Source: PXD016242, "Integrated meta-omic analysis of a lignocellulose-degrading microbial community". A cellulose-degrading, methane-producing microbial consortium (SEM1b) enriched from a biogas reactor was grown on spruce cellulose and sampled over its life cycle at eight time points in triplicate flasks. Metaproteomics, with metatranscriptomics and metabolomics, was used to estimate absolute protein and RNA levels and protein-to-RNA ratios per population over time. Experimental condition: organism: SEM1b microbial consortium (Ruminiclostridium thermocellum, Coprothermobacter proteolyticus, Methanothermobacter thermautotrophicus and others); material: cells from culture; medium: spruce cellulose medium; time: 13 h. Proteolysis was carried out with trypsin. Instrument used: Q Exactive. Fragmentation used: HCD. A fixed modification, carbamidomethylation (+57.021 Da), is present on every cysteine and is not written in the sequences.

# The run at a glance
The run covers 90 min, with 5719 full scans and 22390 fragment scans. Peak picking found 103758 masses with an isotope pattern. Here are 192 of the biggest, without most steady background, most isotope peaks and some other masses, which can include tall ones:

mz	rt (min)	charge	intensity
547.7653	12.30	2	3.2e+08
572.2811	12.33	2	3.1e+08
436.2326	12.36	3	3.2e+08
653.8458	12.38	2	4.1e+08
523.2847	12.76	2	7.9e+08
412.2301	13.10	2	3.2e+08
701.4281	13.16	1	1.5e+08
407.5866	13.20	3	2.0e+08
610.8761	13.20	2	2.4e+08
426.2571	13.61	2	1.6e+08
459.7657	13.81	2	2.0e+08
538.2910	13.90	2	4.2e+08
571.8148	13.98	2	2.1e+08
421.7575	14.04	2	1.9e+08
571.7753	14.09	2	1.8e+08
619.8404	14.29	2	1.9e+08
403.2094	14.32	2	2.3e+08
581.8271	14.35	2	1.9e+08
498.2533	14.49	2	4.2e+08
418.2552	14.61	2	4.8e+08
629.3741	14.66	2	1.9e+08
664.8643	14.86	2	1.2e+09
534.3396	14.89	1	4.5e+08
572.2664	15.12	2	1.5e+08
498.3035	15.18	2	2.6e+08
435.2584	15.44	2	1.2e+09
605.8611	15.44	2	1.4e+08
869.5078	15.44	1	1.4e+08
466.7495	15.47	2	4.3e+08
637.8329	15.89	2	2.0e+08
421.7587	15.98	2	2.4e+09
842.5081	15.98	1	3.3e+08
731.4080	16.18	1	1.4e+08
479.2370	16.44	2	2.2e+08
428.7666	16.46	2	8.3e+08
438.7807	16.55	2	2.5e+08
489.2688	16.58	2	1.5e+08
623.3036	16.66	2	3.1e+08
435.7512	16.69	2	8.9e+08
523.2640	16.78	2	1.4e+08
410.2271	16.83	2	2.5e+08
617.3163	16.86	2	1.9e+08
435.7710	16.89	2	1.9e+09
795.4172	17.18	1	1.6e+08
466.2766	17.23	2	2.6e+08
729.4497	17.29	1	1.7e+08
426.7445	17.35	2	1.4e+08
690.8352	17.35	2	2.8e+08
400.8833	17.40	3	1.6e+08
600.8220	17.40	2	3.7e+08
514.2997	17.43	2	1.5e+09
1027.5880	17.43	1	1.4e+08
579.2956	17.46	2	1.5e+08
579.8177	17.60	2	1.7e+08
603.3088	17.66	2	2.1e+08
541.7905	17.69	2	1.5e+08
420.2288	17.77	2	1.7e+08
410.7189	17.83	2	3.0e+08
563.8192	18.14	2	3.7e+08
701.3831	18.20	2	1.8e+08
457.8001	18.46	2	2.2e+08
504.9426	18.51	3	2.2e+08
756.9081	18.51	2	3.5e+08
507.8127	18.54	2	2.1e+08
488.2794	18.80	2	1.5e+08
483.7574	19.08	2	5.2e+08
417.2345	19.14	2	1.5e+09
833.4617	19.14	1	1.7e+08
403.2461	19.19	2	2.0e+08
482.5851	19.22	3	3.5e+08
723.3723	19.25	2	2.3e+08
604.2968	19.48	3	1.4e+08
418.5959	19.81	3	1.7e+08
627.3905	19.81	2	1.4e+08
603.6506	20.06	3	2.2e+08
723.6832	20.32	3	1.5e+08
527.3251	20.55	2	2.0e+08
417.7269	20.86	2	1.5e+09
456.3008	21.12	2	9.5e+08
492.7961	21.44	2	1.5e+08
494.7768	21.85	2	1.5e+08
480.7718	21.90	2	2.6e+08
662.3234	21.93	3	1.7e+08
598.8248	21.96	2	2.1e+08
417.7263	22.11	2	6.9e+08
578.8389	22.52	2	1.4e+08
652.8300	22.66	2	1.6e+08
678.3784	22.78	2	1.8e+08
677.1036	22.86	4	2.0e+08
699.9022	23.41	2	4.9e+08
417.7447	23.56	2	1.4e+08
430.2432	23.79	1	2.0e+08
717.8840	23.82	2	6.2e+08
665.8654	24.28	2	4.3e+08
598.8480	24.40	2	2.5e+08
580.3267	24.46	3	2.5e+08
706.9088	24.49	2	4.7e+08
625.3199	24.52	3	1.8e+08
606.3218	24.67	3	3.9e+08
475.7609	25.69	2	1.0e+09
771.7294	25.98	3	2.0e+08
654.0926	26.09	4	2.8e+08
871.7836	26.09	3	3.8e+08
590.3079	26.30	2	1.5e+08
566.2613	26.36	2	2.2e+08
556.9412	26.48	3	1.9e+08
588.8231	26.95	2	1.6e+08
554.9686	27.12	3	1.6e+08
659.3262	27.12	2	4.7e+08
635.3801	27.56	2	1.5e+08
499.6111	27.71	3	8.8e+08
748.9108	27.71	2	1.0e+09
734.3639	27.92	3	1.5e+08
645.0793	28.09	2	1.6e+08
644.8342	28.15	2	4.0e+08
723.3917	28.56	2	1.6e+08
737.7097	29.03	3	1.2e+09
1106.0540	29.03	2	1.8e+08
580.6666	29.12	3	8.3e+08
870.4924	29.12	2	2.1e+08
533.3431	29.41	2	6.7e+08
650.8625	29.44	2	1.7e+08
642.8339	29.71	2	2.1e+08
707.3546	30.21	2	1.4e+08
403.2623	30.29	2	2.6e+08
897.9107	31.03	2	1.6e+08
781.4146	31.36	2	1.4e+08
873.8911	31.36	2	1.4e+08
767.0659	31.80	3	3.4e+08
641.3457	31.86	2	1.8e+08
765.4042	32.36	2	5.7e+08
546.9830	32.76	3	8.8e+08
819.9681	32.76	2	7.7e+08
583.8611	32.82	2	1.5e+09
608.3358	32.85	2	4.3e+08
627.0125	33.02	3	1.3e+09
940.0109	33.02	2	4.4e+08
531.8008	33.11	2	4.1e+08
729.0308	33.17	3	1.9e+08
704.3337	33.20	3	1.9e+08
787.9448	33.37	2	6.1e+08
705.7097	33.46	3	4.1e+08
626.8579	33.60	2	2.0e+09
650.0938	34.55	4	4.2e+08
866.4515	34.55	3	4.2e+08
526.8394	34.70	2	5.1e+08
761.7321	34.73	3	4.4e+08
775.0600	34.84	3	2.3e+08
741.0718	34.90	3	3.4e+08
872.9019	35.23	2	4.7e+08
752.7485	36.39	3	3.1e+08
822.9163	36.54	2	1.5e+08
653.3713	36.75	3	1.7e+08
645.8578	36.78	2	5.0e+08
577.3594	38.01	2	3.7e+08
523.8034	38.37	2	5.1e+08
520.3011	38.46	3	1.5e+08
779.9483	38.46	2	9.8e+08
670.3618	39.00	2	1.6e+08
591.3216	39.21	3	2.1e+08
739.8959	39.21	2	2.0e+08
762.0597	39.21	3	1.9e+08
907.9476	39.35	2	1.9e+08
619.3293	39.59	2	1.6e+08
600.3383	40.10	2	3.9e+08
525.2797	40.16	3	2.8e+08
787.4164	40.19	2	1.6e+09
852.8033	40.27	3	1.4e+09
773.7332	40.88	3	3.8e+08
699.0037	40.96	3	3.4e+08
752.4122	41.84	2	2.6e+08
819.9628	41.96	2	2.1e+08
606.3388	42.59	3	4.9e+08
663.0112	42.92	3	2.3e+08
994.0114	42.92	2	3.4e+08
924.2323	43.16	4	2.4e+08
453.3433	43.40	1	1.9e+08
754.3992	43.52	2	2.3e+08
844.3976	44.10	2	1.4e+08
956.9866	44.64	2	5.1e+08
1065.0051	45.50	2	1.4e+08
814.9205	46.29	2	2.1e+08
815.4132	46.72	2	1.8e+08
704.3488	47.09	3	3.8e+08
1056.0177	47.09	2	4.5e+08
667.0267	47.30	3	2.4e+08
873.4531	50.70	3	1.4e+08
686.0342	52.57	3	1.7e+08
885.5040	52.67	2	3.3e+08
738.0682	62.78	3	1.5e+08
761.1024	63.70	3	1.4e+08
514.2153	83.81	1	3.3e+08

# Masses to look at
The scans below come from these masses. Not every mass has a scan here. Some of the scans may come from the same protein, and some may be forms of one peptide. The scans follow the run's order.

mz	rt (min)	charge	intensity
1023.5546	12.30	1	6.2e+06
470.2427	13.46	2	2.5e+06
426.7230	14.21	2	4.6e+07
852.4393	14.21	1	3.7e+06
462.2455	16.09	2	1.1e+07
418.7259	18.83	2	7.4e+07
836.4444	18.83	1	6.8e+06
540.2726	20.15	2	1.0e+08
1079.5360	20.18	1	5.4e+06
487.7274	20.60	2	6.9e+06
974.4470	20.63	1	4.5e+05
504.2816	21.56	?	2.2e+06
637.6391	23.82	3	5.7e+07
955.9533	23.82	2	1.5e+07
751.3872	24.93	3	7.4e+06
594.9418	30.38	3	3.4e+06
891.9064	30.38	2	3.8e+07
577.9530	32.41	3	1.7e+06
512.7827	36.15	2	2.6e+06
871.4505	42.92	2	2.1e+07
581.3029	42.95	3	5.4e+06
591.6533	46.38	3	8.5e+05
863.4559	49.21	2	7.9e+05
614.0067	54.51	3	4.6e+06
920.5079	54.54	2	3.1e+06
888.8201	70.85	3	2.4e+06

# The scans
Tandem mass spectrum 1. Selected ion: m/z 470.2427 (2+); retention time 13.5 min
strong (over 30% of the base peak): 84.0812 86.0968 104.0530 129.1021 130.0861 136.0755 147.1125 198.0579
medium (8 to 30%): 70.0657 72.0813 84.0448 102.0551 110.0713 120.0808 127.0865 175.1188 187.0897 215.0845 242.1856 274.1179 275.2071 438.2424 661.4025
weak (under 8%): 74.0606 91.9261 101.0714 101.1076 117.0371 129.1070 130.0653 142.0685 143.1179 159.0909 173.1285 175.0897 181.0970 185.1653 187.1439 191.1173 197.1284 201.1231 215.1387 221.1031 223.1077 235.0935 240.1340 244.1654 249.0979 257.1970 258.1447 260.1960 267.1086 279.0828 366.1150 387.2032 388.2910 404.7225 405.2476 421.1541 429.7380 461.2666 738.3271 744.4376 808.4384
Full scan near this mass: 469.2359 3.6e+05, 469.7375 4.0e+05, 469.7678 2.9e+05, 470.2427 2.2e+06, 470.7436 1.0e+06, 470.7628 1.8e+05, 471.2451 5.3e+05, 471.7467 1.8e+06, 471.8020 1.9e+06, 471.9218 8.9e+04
Sequences that fit:
1. MM[+15.9949]SWLKK | firm
Protein: Ketol-acid reductoisomerase (NADP(+)) (ilvC, A3DIE1, Acetivibrio thermocellus)
Explained peaks: 147.1125: y1, 275.2071: y2, 388.2910: y3, 661.4025: y5, 808.4384: y6, 404.7225: y6^2, 279.0828: b2, 366.1150: b3, 129.1021: y1-18, 130.0861: y1-17, 257.1970: y2-18, 744.4376: y6-64, 215.0845: b2-64, 438.2424: precursor-64^2, 387.2032: internal SWL, 421.1541: internal M[+15.9949]SW, 84.0812: Imm-K-17, 86.0968: Imm-L/I, 101.1076: Imm-K, 104.0530: Imm-M, 159.0909: Imm-W

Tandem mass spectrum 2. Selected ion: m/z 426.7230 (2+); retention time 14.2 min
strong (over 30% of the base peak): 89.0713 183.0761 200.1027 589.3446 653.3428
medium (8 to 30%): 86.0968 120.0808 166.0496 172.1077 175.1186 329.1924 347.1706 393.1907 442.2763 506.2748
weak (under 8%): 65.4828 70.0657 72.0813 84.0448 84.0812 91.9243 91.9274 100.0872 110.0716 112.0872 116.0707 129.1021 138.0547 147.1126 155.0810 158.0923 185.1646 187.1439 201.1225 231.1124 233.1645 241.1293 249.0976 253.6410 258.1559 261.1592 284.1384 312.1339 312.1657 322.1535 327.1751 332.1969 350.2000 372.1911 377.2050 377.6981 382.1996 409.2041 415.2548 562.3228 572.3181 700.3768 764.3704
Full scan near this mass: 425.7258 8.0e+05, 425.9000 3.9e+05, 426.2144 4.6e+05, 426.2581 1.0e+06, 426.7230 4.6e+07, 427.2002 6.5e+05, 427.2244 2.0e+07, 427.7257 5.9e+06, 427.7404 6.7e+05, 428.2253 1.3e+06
Sequences that fit:
1. AQFLAM[+15.9949]R | firm
Protein: Ketol-acid reductoisomerase (NADP(+)) (ilvC, A3DIE1, Acetivibrio thermocellus)
Explained peaks: 175.1186: y1, 322.1535: y2, 393.1907: y3, 506.2748: y4, 253.6410: y4^2, 653.3428: y5, 327.1751: y5^2, 200.1027: b2, 347.1706: b3, 158.0923: y1-17, 258.1559: y2-64, 329.1924: y3-64, 442.2763: y4-64, 589.3446: y5-64, 764.3704: y6-17, 183.0761: b2-17, 172.1077: a2, 233.1645: internal FL-28, 261.1592: internal FL, 332.1969: internal FLA, 84.0448: Imm-Q-17, 86.0968: Imm-L/I, 112.0872: Imm-R-17, 120.0808: Imm-F

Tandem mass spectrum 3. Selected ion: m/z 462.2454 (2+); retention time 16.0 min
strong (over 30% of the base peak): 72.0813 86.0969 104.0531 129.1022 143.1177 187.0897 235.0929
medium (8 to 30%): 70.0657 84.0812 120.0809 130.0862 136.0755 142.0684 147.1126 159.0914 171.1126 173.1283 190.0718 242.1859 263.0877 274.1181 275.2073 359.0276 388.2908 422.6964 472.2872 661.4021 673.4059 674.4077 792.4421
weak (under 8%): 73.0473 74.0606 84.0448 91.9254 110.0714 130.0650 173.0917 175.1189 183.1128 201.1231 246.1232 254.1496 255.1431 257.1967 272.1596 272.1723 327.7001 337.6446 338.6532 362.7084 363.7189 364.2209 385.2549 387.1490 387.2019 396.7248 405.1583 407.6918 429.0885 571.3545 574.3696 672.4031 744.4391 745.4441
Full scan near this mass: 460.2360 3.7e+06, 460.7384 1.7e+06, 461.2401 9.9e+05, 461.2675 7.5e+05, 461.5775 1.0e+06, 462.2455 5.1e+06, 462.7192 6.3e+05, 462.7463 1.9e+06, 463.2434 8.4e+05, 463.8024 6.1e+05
Relative to scan 1, this peptide measures about 15.99 Da lighter. The peaks in common include scan 1's y1, y2, y3 and y5. Shifted by that mass, divided by the ion's charge: that scan's b2 to 263.0877, y6 to 792.4421, y6^2 to 396.7248.
Sequences that fit:
1. MMSWLKK | firm
Protein: Ketol-acid reductoisomerase (NADP(+)) (ilvC, A3DIE1, Acetivibrio thermocellus)
Explained peaks: 147.1126: y1, 275.2073: y2, 388.2908: y3, 574.3696: y4, 661.4021: y5, 792.4421: y6, 396.7248: y6^2, 263.0877: b2, 129.1022: y1-18, 130.0862: y1-17, 257.1967: y2-18, 235.0929: a2, 387.1490: internal MSW-18, 387.2019: internal SWL, 405.1583: internal MSW, 84.0812: Imm-K-17, 86.0969: Imm-L/I, 104.0531: Imm-M, 159.0914: Imm-W

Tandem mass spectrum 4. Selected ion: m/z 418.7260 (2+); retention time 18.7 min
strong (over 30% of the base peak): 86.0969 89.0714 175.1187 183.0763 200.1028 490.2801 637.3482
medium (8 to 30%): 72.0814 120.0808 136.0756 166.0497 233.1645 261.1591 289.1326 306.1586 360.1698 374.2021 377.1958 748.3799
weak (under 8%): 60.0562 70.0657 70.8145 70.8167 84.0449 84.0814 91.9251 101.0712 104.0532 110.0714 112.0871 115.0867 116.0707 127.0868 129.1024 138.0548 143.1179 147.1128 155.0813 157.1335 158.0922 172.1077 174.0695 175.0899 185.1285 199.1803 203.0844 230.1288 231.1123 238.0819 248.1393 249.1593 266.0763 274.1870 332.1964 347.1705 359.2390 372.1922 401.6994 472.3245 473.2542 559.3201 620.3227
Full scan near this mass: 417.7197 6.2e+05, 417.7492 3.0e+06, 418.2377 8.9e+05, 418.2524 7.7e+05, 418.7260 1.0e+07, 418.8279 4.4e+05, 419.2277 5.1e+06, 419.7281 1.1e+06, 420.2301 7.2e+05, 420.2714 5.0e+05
Compared with scan 2, the neutral mass is about 15.99 Da lighter. Shared peaks include that scan's b2, b3 and y1. Moved by the same mass: that scan's y2 to 306.1586, y3 to 377.1958, y4 to 490.2801, y5 to 637.3482.
Sequences that fit:
1. AQFLAMR | firm
Protein: Ketol-acid reductoisomerase (NADP(+)) (ilvC, A3DIE1, Acetivibrio thermocellus)
Explained peaks: 175.1187: y1, 306.1586: y2, 377.1958: y3, 490.2801: y4, 637.3482: y5, 200.1028: b2, 347.1705: b3, 158.0922: y1-17, 289.1326: y2-17, 360.1698: y3-17, 473.2542: y4-17, 620.3227: y5-17, 748.3799: y6-17, 183.0763: b2-17, 172.1077: a2, 157.1335: internal LA-28, 175.0899: internal AM-28, 185.1285: internal LA, 203.0844: internal AM, 233.1645: internal FL-28, 261.1591: internal FL, 332.1964: internal FLA, 84.0449: Imm-Q-17, 86.0969: Imm-L/I, 101.0712: Imm-Q, 104.0532: Imm-M, 112.0871: Imm-R-17, 120.0808: Imm-F

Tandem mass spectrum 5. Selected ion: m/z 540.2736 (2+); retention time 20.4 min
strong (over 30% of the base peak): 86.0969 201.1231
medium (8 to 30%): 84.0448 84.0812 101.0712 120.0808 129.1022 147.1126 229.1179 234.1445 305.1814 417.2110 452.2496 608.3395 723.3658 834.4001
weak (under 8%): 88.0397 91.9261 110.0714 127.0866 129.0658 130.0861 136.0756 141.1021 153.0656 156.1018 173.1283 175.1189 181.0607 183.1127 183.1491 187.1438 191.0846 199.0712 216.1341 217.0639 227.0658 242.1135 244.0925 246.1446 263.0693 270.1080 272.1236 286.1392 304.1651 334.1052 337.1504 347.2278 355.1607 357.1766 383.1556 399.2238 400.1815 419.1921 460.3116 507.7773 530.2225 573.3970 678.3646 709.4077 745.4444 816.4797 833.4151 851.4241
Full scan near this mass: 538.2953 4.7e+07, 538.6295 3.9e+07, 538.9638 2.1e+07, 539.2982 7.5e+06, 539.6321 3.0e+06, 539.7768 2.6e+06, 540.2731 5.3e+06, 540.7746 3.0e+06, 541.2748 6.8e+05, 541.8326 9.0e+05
Sequences that fit:
1. DIQDGVFASK | firm
Protein: Ketol-acid reductoisomerase (NADP(+)) (ilvC, A3DIE1, Acetivibrio thermocellus)
Explained peaks: 147.1126: y1, 234.1445: y2, 305.1814: y3, 452.2496: y4, 608.3395: y6, 723.3658: y7, 851.4241: y8, 229.1179: b2, 357.1766: b3, 129.1022: y1-18, 130.0861: y1-17, 216.1341: y2-18, 833.4151: y8-18, 834.4001: y8-17, 417.2110: y8-18^2, 88.0397: a1, 201.1231: a2, 244.0925: internal QD, 272.1236: internal DGV, 304.1651: internal GVF, 400.1815: internal QDGV, 419.1921: internal DGVF, 84.0448: Imm-Q-17, 84.0812: Imm-K-17, 86.0969: Imm-L/I, 101.0712: Imm-Q, 120.0808: Imm-F

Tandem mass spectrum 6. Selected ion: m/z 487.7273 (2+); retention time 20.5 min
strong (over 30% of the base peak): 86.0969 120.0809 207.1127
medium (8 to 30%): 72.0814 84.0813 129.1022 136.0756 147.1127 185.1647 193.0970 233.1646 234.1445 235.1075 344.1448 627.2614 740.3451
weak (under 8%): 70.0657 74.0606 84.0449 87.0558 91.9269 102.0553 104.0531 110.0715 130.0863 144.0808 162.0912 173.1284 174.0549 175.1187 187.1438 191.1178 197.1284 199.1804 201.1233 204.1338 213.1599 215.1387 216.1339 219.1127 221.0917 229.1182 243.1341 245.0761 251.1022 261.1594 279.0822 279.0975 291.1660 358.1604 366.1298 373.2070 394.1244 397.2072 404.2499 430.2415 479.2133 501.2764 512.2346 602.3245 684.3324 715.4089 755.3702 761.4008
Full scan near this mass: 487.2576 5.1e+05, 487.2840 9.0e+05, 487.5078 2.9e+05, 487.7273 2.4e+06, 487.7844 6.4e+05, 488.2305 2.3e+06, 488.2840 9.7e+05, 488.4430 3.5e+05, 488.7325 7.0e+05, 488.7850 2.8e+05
Sequences that fit:
1. SFLDDYSK | firm
Protein: Fe-S oxidoreductase (COPRO5265_1239, B5Y9U8, Coprothermobacter proteolyticus)
Explained peaks: 147.1127: y1, 234.1445: y2, 397.2072: y3, 512.2346: y4, 627.2614: y5, 740.3451: y6, 235.1075: b2, 129.1022: y1-18, 130.0863: y1-17, 216.1339: y2-18, 207.1127: a2, 479.2133: precursor-17^2, 201.1233: internal LD-28, 229.1182: internal LD, 233.1646: internal FL-28, 251.1022: internal YS, 261.1594: internal FL, 279.0975: internal DY, 344.1448: internal LDD, 366.1298: internal DYS, 394.1244: internal DDY, 84.0813: Imm-K-17, 86.0969: Imm-L/I, 120.0809: Imm-F, 136.0756: Imm-Y

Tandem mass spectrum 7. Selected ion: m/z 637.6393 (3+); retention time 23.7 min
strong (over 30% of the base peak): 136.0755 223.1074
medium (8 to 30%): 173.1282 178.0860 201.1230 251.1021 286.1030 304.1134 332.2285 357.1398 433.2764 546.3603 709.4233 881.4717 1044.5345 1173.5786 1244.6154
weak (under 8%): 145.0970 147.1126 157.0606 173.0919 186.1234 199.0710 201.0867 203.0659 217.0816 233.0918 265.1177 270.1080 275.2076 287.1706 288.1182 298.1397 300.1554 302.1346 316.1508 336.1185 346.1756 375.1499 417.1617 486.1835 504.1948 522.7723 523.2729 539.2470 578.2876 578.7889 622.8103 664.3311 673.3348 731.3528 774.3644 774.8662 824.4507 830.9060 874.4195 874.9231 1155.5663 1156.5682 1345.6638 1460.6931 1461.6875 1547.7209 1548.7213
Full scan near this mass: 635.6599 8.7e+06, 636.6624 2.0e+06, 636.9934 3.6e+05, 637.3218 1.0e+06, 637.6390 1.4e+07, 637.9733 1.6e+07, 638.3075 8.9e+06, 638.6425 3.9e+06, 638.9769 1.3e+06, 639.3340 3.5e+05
Sequences that fit:
1. YSISDTAEYGDYITGKK | firm
Protein: Ketol-acid reductoisomerase (NADP(+)) (ilvC, A3DIE1, Acetivibrio thermocellus)
Explained peaks: 147.1126: y1, 275.2076: y2, 332.2285: y3, 433.2764: y4, 546.3603: y5, 709.4233: y6, 824.4507: y7, 881.4717: y8, 1044.5345: y9, 522.7723: y9^2, 1173.5786: y10, 1244.6154: y11, 622.8103: y11^2, 1345.6638: y12, 673.3348: y12^2, 1460.6931: y13, 1547.7209: y14, 774.3644: y14^2, 830.9060: y15^2, 874.4195: y16^2, 251.1021: b2, 1155.5663: y10-18, 578.2876: y10-18^2, 664.3311: y12-18^2, 233.0918: b2-18, 346.1756: b3-18, 223.1074: a2, 145.0970: internal TA-28, 173.0919: internal TA, 173.1282: internal SI-28, 186.1234: internal GK, 199.0710: internal DT-18, 201.0867: internal AE, 201.1230: internal SI, 203.0659: internal SD, 217.0816: internal DT, 270.1080: internal DTA-18, 286.1030: internal SDT-18, 287.1706: internal TGK, 288.1182: internal DTA, 298.1397: internal ISD-18, 302.1346: internal TAE, 304.1134: internal SDT, 316.1508: internal ISD, 336.1185: internal YGD, 375.1499: internal SDTA, 417.1617: internal DTAE, 136.0755: Imm-Y, 523.2729: y9^2 13C, 578.7889: y10-18^2 13C, 774.8662: y14^2 13C, 874.9231: y16^2 13C, 1156.5682: y10-18 13C, 1461.6875: y13 13C, 1548.7213: y14 13C

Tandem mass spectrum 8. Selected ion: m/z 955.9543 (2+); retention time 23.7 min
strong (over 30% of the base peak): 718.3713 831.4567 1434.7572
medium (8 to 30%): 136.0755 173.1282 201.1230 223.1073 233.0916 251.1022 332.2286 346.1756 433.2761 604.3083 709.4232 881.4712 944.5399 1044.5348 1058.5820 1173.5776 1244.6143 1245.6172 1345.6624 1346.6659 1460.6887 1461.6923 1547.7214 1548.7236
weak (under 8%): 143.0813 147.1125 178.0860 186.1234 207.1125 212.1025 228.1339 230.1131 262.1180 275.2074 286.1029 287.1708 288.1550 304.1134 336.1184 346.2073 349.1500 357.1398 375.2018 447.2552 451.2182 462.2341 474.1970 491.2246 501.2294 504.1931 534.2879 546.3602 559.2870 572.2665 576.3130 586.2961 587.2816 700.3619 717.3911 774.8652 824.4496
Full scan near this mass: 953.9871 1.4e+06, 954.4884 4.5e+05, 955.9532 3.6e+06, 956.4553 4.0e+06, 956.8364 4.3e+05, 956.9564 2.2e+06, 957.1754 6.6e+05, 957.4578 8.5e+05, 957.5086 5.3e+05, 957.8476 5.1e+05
The same neutral mass as scan 7, in a different charge state and at about the same time. The peaks in common include scan 7's y7, y8, y9, y10, y11, y12, y13 and y14.
Sequences that fit:
1. YSISDTAEYGDYITGKK | firm
Protein: Ketol-acid reductoisomerase (NADP(+)) (ilvC, A3DIE1, Acetivibrio thermocellus)
Explained peaks: 147.1125: y1, 275.2074: y2, 332.2286: y3, 433.2761: y4, 546.3602: y5, 709.4232: y6, 824.4496: y7, 881.4712: y8, 1044.5348: y9, 1173.5776: y10, 1244.6143: y11, 1345.6624: y12, 1460.6887: y13, 1547.7214: y14, 251.1022: b2, 451.2182: b4, 233.0916: b2-18, 346.1756: b3-18, 223.1073: a2, 286.1029: internal SDT-18, 287.1708: internal TGK, 288.1550: internal SIS, 304.1134: internal SDT, 336.1184: internal YGD, 136.0755: Imm-Y, 1245.6172: y11 13C, 1346.6659: y12 13C, 1461.6923: y13 13C, 1548.7236: y14 13C

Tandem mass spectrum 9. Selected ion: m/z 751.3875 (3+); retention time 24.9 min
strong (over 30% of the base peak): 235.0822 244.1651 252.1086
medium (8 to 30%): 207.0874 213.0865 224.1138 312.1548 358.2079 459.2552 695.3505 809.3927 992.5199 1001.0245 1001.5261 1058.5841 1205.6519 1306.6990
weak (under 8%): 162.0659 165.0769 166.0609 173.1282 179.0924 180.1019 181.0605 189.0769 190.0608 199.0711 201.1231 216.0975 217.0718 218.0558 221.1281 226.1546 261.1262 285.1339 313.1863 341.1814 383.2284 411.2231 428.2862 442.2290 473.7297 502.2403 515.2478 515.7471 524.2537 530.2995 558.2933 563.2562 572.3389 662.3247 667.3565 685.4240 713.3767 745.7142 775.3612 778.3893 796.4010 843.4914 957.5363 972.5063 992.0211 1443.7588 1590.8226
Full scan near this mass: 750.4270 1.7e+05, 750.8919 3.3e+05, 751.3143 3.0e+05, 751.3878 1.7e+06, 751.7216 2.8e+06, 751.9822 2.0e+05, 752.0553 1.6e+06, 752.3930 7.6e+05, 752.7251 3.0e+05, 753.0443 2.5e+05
Sequences that fit:
1. NHPDVVFHTFTNGTLLTNPK | firm
Protein: Fe-S oxidoreductase (COPRO5265_1239, B5Y9U8, Coprothermobacter proteolyticus)
Explained peaks: 244.1651: y2, 358.2079: y3, 459.2552: y4, 572.3389: y5, 685.4240: y6, 843.4914: y8, 957.5363: y9, 1058.5841: y10, 1205.6519: y11, 1306.6990: y12, 1443.7588: y13, 1590.8226: y14, 1001.0245: y18^2, 252.1086: b2, 563.2562: b5, 662.3247: b6, 809.3927: b7, 473.7297: b8^2, 524.2537: b9^2, 226.1546: y2-18, 341.1814: y3-17, 442.2290: y4-17, 221.1281: y4-18^2, 713.3767: y13-18^2, 992.0211: y18-18^2, 992.5199: y18-17^2, 235.0822: b2-17, 515.2478: b9-18^2, 775.3612: b14-18^2, 224.1138: a2, 745.7142: precursor-17^3, 213.0865: internal PD, 216.0975: internal TN, 285.1339: internal FH, 312.1548: internal PDV, 411.2231: internal PDVV, 558.2933: internal PDVVF, 695.3505: internal PDVVFH, 515.7471: b9-18^2 13C, 1001.5261: y18^2 13C

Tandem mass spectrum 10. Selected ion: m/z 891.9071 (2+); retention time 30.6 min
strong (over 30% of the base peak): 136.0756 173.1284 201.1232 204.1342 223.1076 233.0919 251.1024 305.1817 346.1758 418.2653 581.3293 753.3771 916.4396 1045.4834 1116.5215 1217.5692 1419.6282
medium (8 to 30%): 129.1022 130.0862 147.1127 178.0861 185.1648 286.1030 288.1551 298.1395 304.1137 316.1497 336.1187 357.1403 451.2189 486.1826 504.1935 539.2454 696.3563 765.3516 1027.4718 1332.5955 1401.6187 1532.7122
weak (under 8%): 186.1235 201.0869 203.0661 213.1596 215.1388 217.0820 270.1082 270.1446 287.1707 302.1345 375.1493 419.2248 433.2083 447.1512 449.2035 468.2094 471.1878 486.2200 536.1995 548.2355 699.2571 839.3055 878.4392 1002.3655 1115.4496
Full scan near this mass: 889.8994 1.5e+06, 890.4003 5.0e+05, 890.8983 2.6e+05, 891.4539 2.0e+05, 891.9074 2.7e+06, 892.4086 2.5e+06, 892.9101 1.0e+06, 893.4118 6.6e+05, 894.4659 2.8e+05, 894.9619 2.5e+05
Against scan 8, the neutral mass is about 128.09 Da lighter. The peaks in common include scan 8's b2, b4 and y1. Moved by the same mass: scan 8's y3 to 204.1342 (y2 here), y4 to 305.1817 (y3 here), y5 to 418.2653 (y4 here), y6 to 581.3293 (y5 here), y7 to 696.3563 (y6 here).
Sequences that fit:
1. YSISDTAEYGDYITGK | firm
Protein: Ketol-acid reductoisomerase (NADP(+)) (ilvC, A3DIE1, Acetivibrio thermocellus)
Explained peaks: 147.1127: y1, 204.1342: y2, 305.1817: y3, 418.2653: y4, 581.3293: y5, 696.3563: y6, 753.3771: y7, 916.4396: y8, 1045.4834: y9, 1116.5215: y10, 1217.5692: y11, 1332.5955: y12, 1419.6282: y13, 1532.7122: y14, 251.1024: b2, 451.2189: b4, 129.1022: y1-18, 130.0862: y1-17, 186.1235: y2-18, 287.1707: y3-18, 288.1551: y3-17, 1027.4718: y9-18, 1401.6187: y13-18, 233.0919: b2-18, 346.1758: b3-18, 433.2083: b4-18, 548.2355: b5-18, 223.1076: a2, 173.1284: internal SI-28, 201.0869: internal AE, 201.1232: internal SI, 203.0661: internal SD, 215.1388: internal IT, 217.0820: internal DT, 286.1030: internal SDT-18, 298.1395: internal ISD-18, 302.1345: internal TAE, 304.1137: internal SDT, 316.1497: internal ISD, 336.1187: internal YGD, 375.1493: internal SDTA, 449.2035: internal GDYI, 136.0756: Imm-Y

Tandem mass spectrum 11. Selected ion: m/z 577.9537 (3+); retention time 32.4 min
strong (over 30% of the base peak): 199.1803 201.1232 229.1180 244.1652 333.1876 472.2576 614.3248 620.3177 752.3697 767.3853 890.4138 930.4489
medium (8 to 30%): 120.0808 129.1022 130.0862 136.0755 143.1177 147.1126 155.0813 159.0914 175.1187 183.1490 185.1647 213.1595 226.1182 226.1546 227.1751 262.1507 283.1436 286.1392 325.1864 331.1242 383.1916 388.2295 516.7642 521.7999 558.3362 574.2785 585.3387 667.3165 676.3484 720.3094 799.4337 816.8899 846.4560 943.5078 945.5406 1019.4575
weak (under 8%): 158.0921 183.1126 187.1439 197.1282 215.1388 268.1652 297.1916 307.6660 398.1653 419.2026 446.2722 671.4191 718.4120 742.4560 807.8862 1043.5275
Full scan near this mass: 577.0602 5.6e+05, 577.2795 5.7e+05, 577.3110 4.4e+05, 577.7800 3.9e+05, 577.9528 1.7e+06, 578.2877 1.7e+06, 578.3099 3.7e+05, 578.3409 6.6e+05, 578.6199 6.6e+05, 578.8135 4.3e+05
Sequences that fit:
1. VEGLWDRFDPEGVGR | firm
Protein: Uncharacterized protein (COPRO5265_0087, B5Y6R1, Coprothermobacter proteolyticus)
Explained peaks: 175.1187: y1, 388.2295: y4, 614.3248: y6, 307.6660: y6^2, 516.7642: y9^2, 574.2785: y10^2, 667.3165: y11^2, 752.3697: y13^2, 816.8899: y14^2, 229.1180: b2, 286.1392: b3, 158.0921: y1-17, 807.8862: y14-18^2, 201.1232: a2, 383.1916: internal PEGV, 419.2026: internal DRF, 120.0808: Imm-F, 159.0914: Imm-W

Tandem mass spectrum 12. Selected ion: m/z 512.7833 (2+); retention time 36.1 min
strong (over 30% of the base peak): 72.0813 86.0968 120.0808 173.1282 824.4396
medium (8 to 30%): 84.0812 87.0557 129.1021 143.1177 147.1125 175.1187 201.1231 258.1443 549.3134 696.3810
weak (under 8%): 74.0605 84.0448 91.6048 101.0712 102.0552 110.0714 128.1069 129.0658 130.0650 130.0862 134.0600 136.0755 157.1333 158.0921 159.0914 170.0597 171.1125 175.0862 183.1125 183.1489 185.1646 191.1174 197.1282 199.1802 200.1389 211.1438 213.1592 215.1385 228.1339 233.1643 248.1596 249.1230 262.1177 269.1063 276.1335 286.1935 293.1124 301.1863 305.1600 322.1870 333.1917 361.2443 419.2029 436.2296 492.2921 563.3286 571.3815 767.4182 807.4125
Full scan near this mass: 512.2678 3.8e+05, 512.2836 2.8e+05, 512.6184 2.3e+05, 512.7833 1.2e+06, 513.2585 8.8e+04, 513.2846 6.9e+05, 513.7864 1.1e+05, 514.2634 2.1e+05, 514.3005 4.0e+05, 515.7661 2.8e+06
Sequences that fit:
1. SLGAFLNFR | firm
Protein: Uncharacterized protein (COPRO5265_0087, B5Y6R1, Coprothermobacter proteolyticus)
Explained peaks: 175.1187: y1, 322.1870: y2, 436.2296: y3, 549.3134: y4, 696.3810: y5, 767.4182: y6, 824.4396: y7, 201.1231: b2, 258.1443: b3, 158.0921: y1-17, 305.1600: y2-17, 419.2029: y3-17, 807.4125: y7-17, 183.1125: b2-18, 173.1282: a2, 101.0712: internal GA-28, 129.0658: internal GA, 143.1177: internal LG-28, 171.1125: internal LG, 200.1389: internal LN-28, 228.1339: internal LN, 262.1177: internal NF, 276.1335: internal GAF, 86.0968: Imm-L/I, 87.0557: Imm-N, 120.0808: Imm-F

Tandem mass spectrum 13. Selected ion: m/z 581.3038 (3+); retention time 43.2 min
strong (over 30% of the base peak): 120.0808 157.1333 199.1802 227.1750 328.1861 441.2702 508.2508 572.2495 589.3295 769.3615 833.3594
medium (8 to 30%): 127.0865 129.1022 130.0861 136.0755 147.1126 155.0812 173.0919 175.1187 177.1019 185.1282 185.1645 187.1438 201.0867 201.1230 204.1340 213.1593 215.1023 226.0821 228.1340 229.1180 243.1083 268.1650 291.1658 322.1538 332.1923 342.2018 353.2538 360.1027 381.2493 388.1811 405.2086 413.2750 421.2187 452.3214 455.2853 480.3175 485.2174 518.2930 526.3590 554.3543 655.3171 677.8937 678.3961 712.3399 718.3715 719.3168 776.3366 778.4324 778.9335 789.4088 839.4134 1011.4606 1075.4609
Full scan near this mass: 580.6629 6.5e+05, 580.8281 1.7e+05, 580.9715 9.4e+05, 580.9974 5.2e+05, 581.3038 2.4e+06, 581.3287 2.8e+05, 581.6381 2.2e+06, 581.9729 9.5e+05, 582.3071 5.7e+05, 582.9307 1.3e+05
Sequences that fit:
1. LIVDLINQGGFSYM[+15.9949]R | firm
Protein: Ketol-acid reductoisomerase (NADP(+)) (ilvC, A3DIE1, Acetivibrio thermocellus)
Explained peaks: 175.1187: y1, 322.1538: y2, 485.2174: y3, 572.2495: y4, 719.3168: y5, 776.3366: y6, 833.3594: y7, 1075.4609: y9, 227.1750: b2, 441.2702: b4, 554.3543: b5, 421.2187: y3-64, 508.2508: y4-64, 655.3171: y5-64, 712.3399: y6-64, 769.3615: y7-64, 1011.4606: y9-64, 199.1802: a2, 413.2750: a4, 526.3590: a5, 243.1083: internal QGG, 328.1861: internal IVD, 342.2018: internal DLI, 120.0808: Imm-F, 136.0755: Imm-Y

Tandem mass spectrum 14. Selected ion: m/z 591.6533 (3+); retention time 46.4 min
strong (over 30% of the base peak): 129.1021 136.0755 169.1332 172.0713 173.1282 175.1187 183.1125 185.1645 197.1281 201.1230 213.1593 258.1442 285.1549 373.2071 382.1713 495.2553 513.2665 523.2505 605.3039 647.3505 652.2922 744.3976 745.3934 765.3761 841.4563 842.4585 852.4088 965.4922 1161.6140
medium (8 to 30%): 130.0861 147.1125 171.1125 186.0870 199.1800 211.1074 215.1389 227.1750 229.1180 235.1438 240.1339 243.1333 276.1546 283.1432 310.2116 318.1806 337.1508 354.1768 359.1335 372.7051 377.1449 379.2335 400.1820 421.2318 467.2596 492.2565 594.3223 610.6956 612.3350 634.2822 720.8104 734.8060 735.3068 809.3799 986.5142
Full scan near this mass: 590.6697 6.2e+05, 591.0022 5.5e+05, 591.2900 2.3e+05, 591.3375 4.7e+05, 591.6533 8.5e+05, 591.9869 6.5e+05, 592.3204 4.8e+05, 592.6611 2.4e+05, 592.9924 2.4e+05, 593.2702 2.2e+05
Sequences that fit:
1. EVGNIVPVISIEGW[+3.9949]EK | good
Protein: Fe-S oxidoreductase (COPRO5265_1239, B5Y9U8, Coprothermobacter proteolyticus)
Explained peaks: 147.1125: y1, 276.1546: y2, 523.2505: y4, 652.2922: y5, 765.3761: y6, 852.4088: y7, 965.4922: y8, 1161.6140: y10, 229.1180: b2, 400.1820: b4, 513.2665: b5, 612.3350: b6, 129.1021: y1-18, 130.0861: y1-17, 634.2822: y5-18, 211.1074: b2-18, 382.1713: b4-18, 495.2553: b5-18, 594.3223: b6-18, 201.1230: a2, 258.1442: a3, 285.1549: internal GNI, 310.2116: internal IVP, 359.1335: internal EGW[+3.9949]-18, 377.1449: internal EGW[+3.9949]

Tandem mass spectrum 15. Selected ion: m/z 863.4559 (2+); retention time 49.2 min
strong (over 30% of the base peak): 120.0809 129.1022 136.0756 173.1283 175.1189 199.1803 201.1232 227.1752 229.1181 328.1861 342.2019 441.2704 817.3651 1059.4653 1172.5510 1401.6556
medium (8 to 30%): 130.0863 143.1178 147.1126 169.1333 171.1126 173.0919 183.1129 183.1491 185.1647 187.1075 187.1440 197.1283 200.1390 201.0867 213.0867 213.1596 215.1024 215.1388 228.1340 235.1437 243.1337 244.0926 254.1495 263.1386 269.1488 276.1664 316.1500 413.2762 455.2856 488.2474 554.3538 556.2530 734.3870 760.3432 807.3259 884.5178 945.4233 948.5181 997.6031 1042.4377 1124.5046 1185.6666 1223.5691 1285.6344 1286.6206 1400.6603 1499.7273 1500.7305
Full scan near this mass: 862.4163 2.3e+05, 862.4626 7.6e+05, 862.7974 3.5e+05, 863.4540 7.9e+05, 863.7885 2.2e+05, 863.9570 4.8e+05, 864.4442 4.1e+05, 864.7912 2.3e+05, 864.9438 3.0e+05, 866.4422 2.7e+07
Against scan 13, this peptide measures about 15.99 Da lighter. Shared peaks include that scan's b2, b4, b5 and y1. Moved by the same mass: that scan's y4 to 556.2530, y6 to 760.3432, y7 to 817.3651, y9 to 1059.4653.
Sequences that fit:
1. LIVDLINQGGFSYMR | firm
Protein: Ketol-acid reductoisomerase (NADP(+)) (ilvC, A3DIE1, Acetivibrio thermocellus)
Explained peaks: 175.1189: y1, 556.2530: y4, 760.3432: y6, 817.3651: y7, 945.4233: y8, 1059.4653: y9, 1172.5510: y10, 1285.6344: y11, 1400.6603: y12, 1499.7273: y13, 227.1752: b2, 441.2704: b4, 554.3538: b5, 1042.4377: y9-17, 199.1803: a2, 413.2762: a4, 185.1647: internal IV-28, 187.1075: internal VD-28, 200.1390: internal IN-28, 201.1232: internal DL-28, 213.1596: internal IV, 215.1024: internal VD, 228.1340: internal IN, 229.1181: internal DL, 328.1861: internal IVD, 342.2019: internal DLI, 120.0809: Imm-F, 136.0756: Imm-Y, 1401.6556: y12 13C, 1500.7305: y13 13C

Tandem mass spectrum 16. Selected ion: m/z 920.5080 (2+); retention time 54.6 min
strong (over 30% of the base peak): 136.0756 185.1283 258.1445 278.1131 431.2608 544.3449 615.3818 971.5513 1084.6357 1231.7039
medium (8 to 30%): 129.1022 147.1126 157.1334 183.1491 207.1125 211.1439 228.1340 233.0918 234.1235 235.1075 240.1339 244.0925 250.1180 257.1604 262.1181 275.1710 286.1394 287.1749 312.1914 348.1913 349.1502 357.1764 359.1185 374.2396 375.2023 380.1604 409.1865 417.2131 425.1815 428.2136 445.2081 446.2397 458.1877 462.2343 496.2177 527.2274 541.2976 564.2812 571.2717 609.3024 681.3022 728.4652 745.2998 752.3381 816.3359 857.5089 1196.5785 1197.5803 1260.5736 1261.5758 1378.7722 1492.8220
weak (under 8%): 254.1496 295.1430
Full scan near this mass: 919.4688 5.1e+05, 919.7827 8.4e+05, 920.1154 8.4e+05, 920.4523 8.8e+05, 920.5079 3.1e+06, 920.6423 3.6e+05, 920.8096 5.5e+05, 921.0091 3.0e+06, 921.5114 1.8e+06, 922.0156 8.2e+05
Sequences that fit:
1. LAYNFFINQ[+0.9840]LAIGVQK | good
Protein: Fe-S oxidoreductase (COPRO5265_1239, B5Y9U8, Coprothermobacter proteolyticus)
Explained peaks: 147.1126: y1, 275.1710: y2, 374.2396: y3, 431.2608: y4, 544.3449: y5, 615.3818: y6, 728.4652: y7, 857.5089: y8, 971.5513: y9, 1084.6357: y10, 1231.7039: y11, 1378.7722: y12, 1492.8220: y13, 185.1283: b2, 348.1913: b3, 462.2343: b4, 609.3024: b5, 129.1022: y1-18, 257.1604: y2-18, 258.1445: y2-17, 445.2081: b4-17, 157.1334: a2, 207.1125: internal AY-28, 228.1340: internal IN, 234.1235: internal NF-28, 235.1075: internal AY, 244.0925: internal NQ[+0.9840], 250.1180: internal YN-28, 262.1181: internal NF, 278.1131: internal YN, 295.1430: internal FF, 349.1502: internal AYN, 357.1764: internal INQ[+0.9840], 375.2023: internal FIN, 409.1865: internal NFF, 425.1815: internal YNF, 428.2136: internal NQ[+0.9840]LA, 496.2177: internal AYNF, 136.0756: Imm-Y

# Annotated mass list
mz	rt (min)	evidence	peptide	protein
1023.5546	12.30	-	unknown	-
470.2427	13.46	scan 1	MM[+15.9949]SWLKK	ilvC
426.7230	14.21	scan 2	AQFLAM[+15.9949]R	ilvC
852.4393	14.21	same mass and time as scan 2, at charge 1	AQFLAM[+15.9949]R	ilvC
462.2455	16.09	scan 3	MMSWLKK	ilvC
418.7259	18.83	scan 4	AQFLAMR	ilvC
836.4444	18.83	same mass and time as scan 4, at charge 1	AQFLAMR	ilvC
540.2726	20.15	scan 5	DIQDGVFASK	ilvC
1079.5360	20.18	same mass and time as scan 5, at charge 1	DIQDGVFASK	ilvC
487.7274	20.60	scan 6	SFLDDYSK	Fe-S oxidoreductase (B5Y9U8)
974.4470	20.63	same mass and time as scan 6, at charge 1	SFLDDYSK	Fe-S oxidoreductase (B5Y9U8)
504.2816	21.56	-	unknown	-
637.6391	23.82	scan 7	YSISDTAEYGDYITGKK	ilvC
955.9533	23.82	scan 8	YSISDTAEYGDYITGKK	ilvC
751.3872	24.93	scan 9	NHPDVVFHTFTNGTLLTNPK	Fe-S oxidoreductase (B5Y9U8)
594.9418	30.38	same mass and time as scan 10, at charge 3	YSISDTAEYGDYITGK	ilvC
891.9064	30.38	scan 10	YSISDTAEYGDYITGK	ilvC
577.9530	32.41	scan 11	VEGLWDRFDPEGVGR	Uncharacterized protein (B5Y6R1)
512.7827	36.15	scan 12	SLGAFLNFR	Uncharacterized protein (B5Y6R1)
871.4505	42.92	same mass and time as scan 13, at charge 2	LIVDLINQGGFSYM[+15.9949]R	ilvC
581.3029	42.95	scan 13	LIVDLINQGGFSYM[+15.9949]R	ilvC
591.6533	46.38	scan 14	EVGNIVPVISIEGW[+3.9949]EK	Fe-S oxidoreductase (B5Y9U8)
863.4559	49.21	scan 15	LIVDLINQGGFSYMR	ilvC
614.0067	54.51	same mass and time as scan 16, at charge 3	LAYNFFINQ[+0.9840]LAIGVQK	Fe-S oxidoreductase (B5Y9U8)
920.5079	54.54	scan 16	LAYNFFINQ[+0.9840]LAIGVQK	Fe-S oxidoreductase (B5Y9U8)
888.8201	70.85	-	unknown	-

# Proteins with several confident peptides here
- Scans 1, 2, 3, 4, 5, 7, 8, 10, 13 and 15: 6 peptides of Ketol-acid reductoisomerase (NADP(+)) (ilvC, A3DIE1, Acetivibrio thermocellus). These scans cover residues 234-265, 281-290, 301-307 and 325-331 of its 331 residues.
- Scans 6, 9, 14 and 16: 4 peptides of Fe-S oxidoreductase (COPRO5265_1239, B5Y9U8, Coprothermobacter proteolyticus). These scans cover residues 78-93, 174-193, 200-215 and 424-431 of its 477 residues.
- Scans 11 and 12: 2 peptides of Uncharacterized protein (COPRO5265_0087, B5Y6R1, Coprothermobacter proteolyticus). These scans cover residues 104-118 and 277-285 of its 349 residues.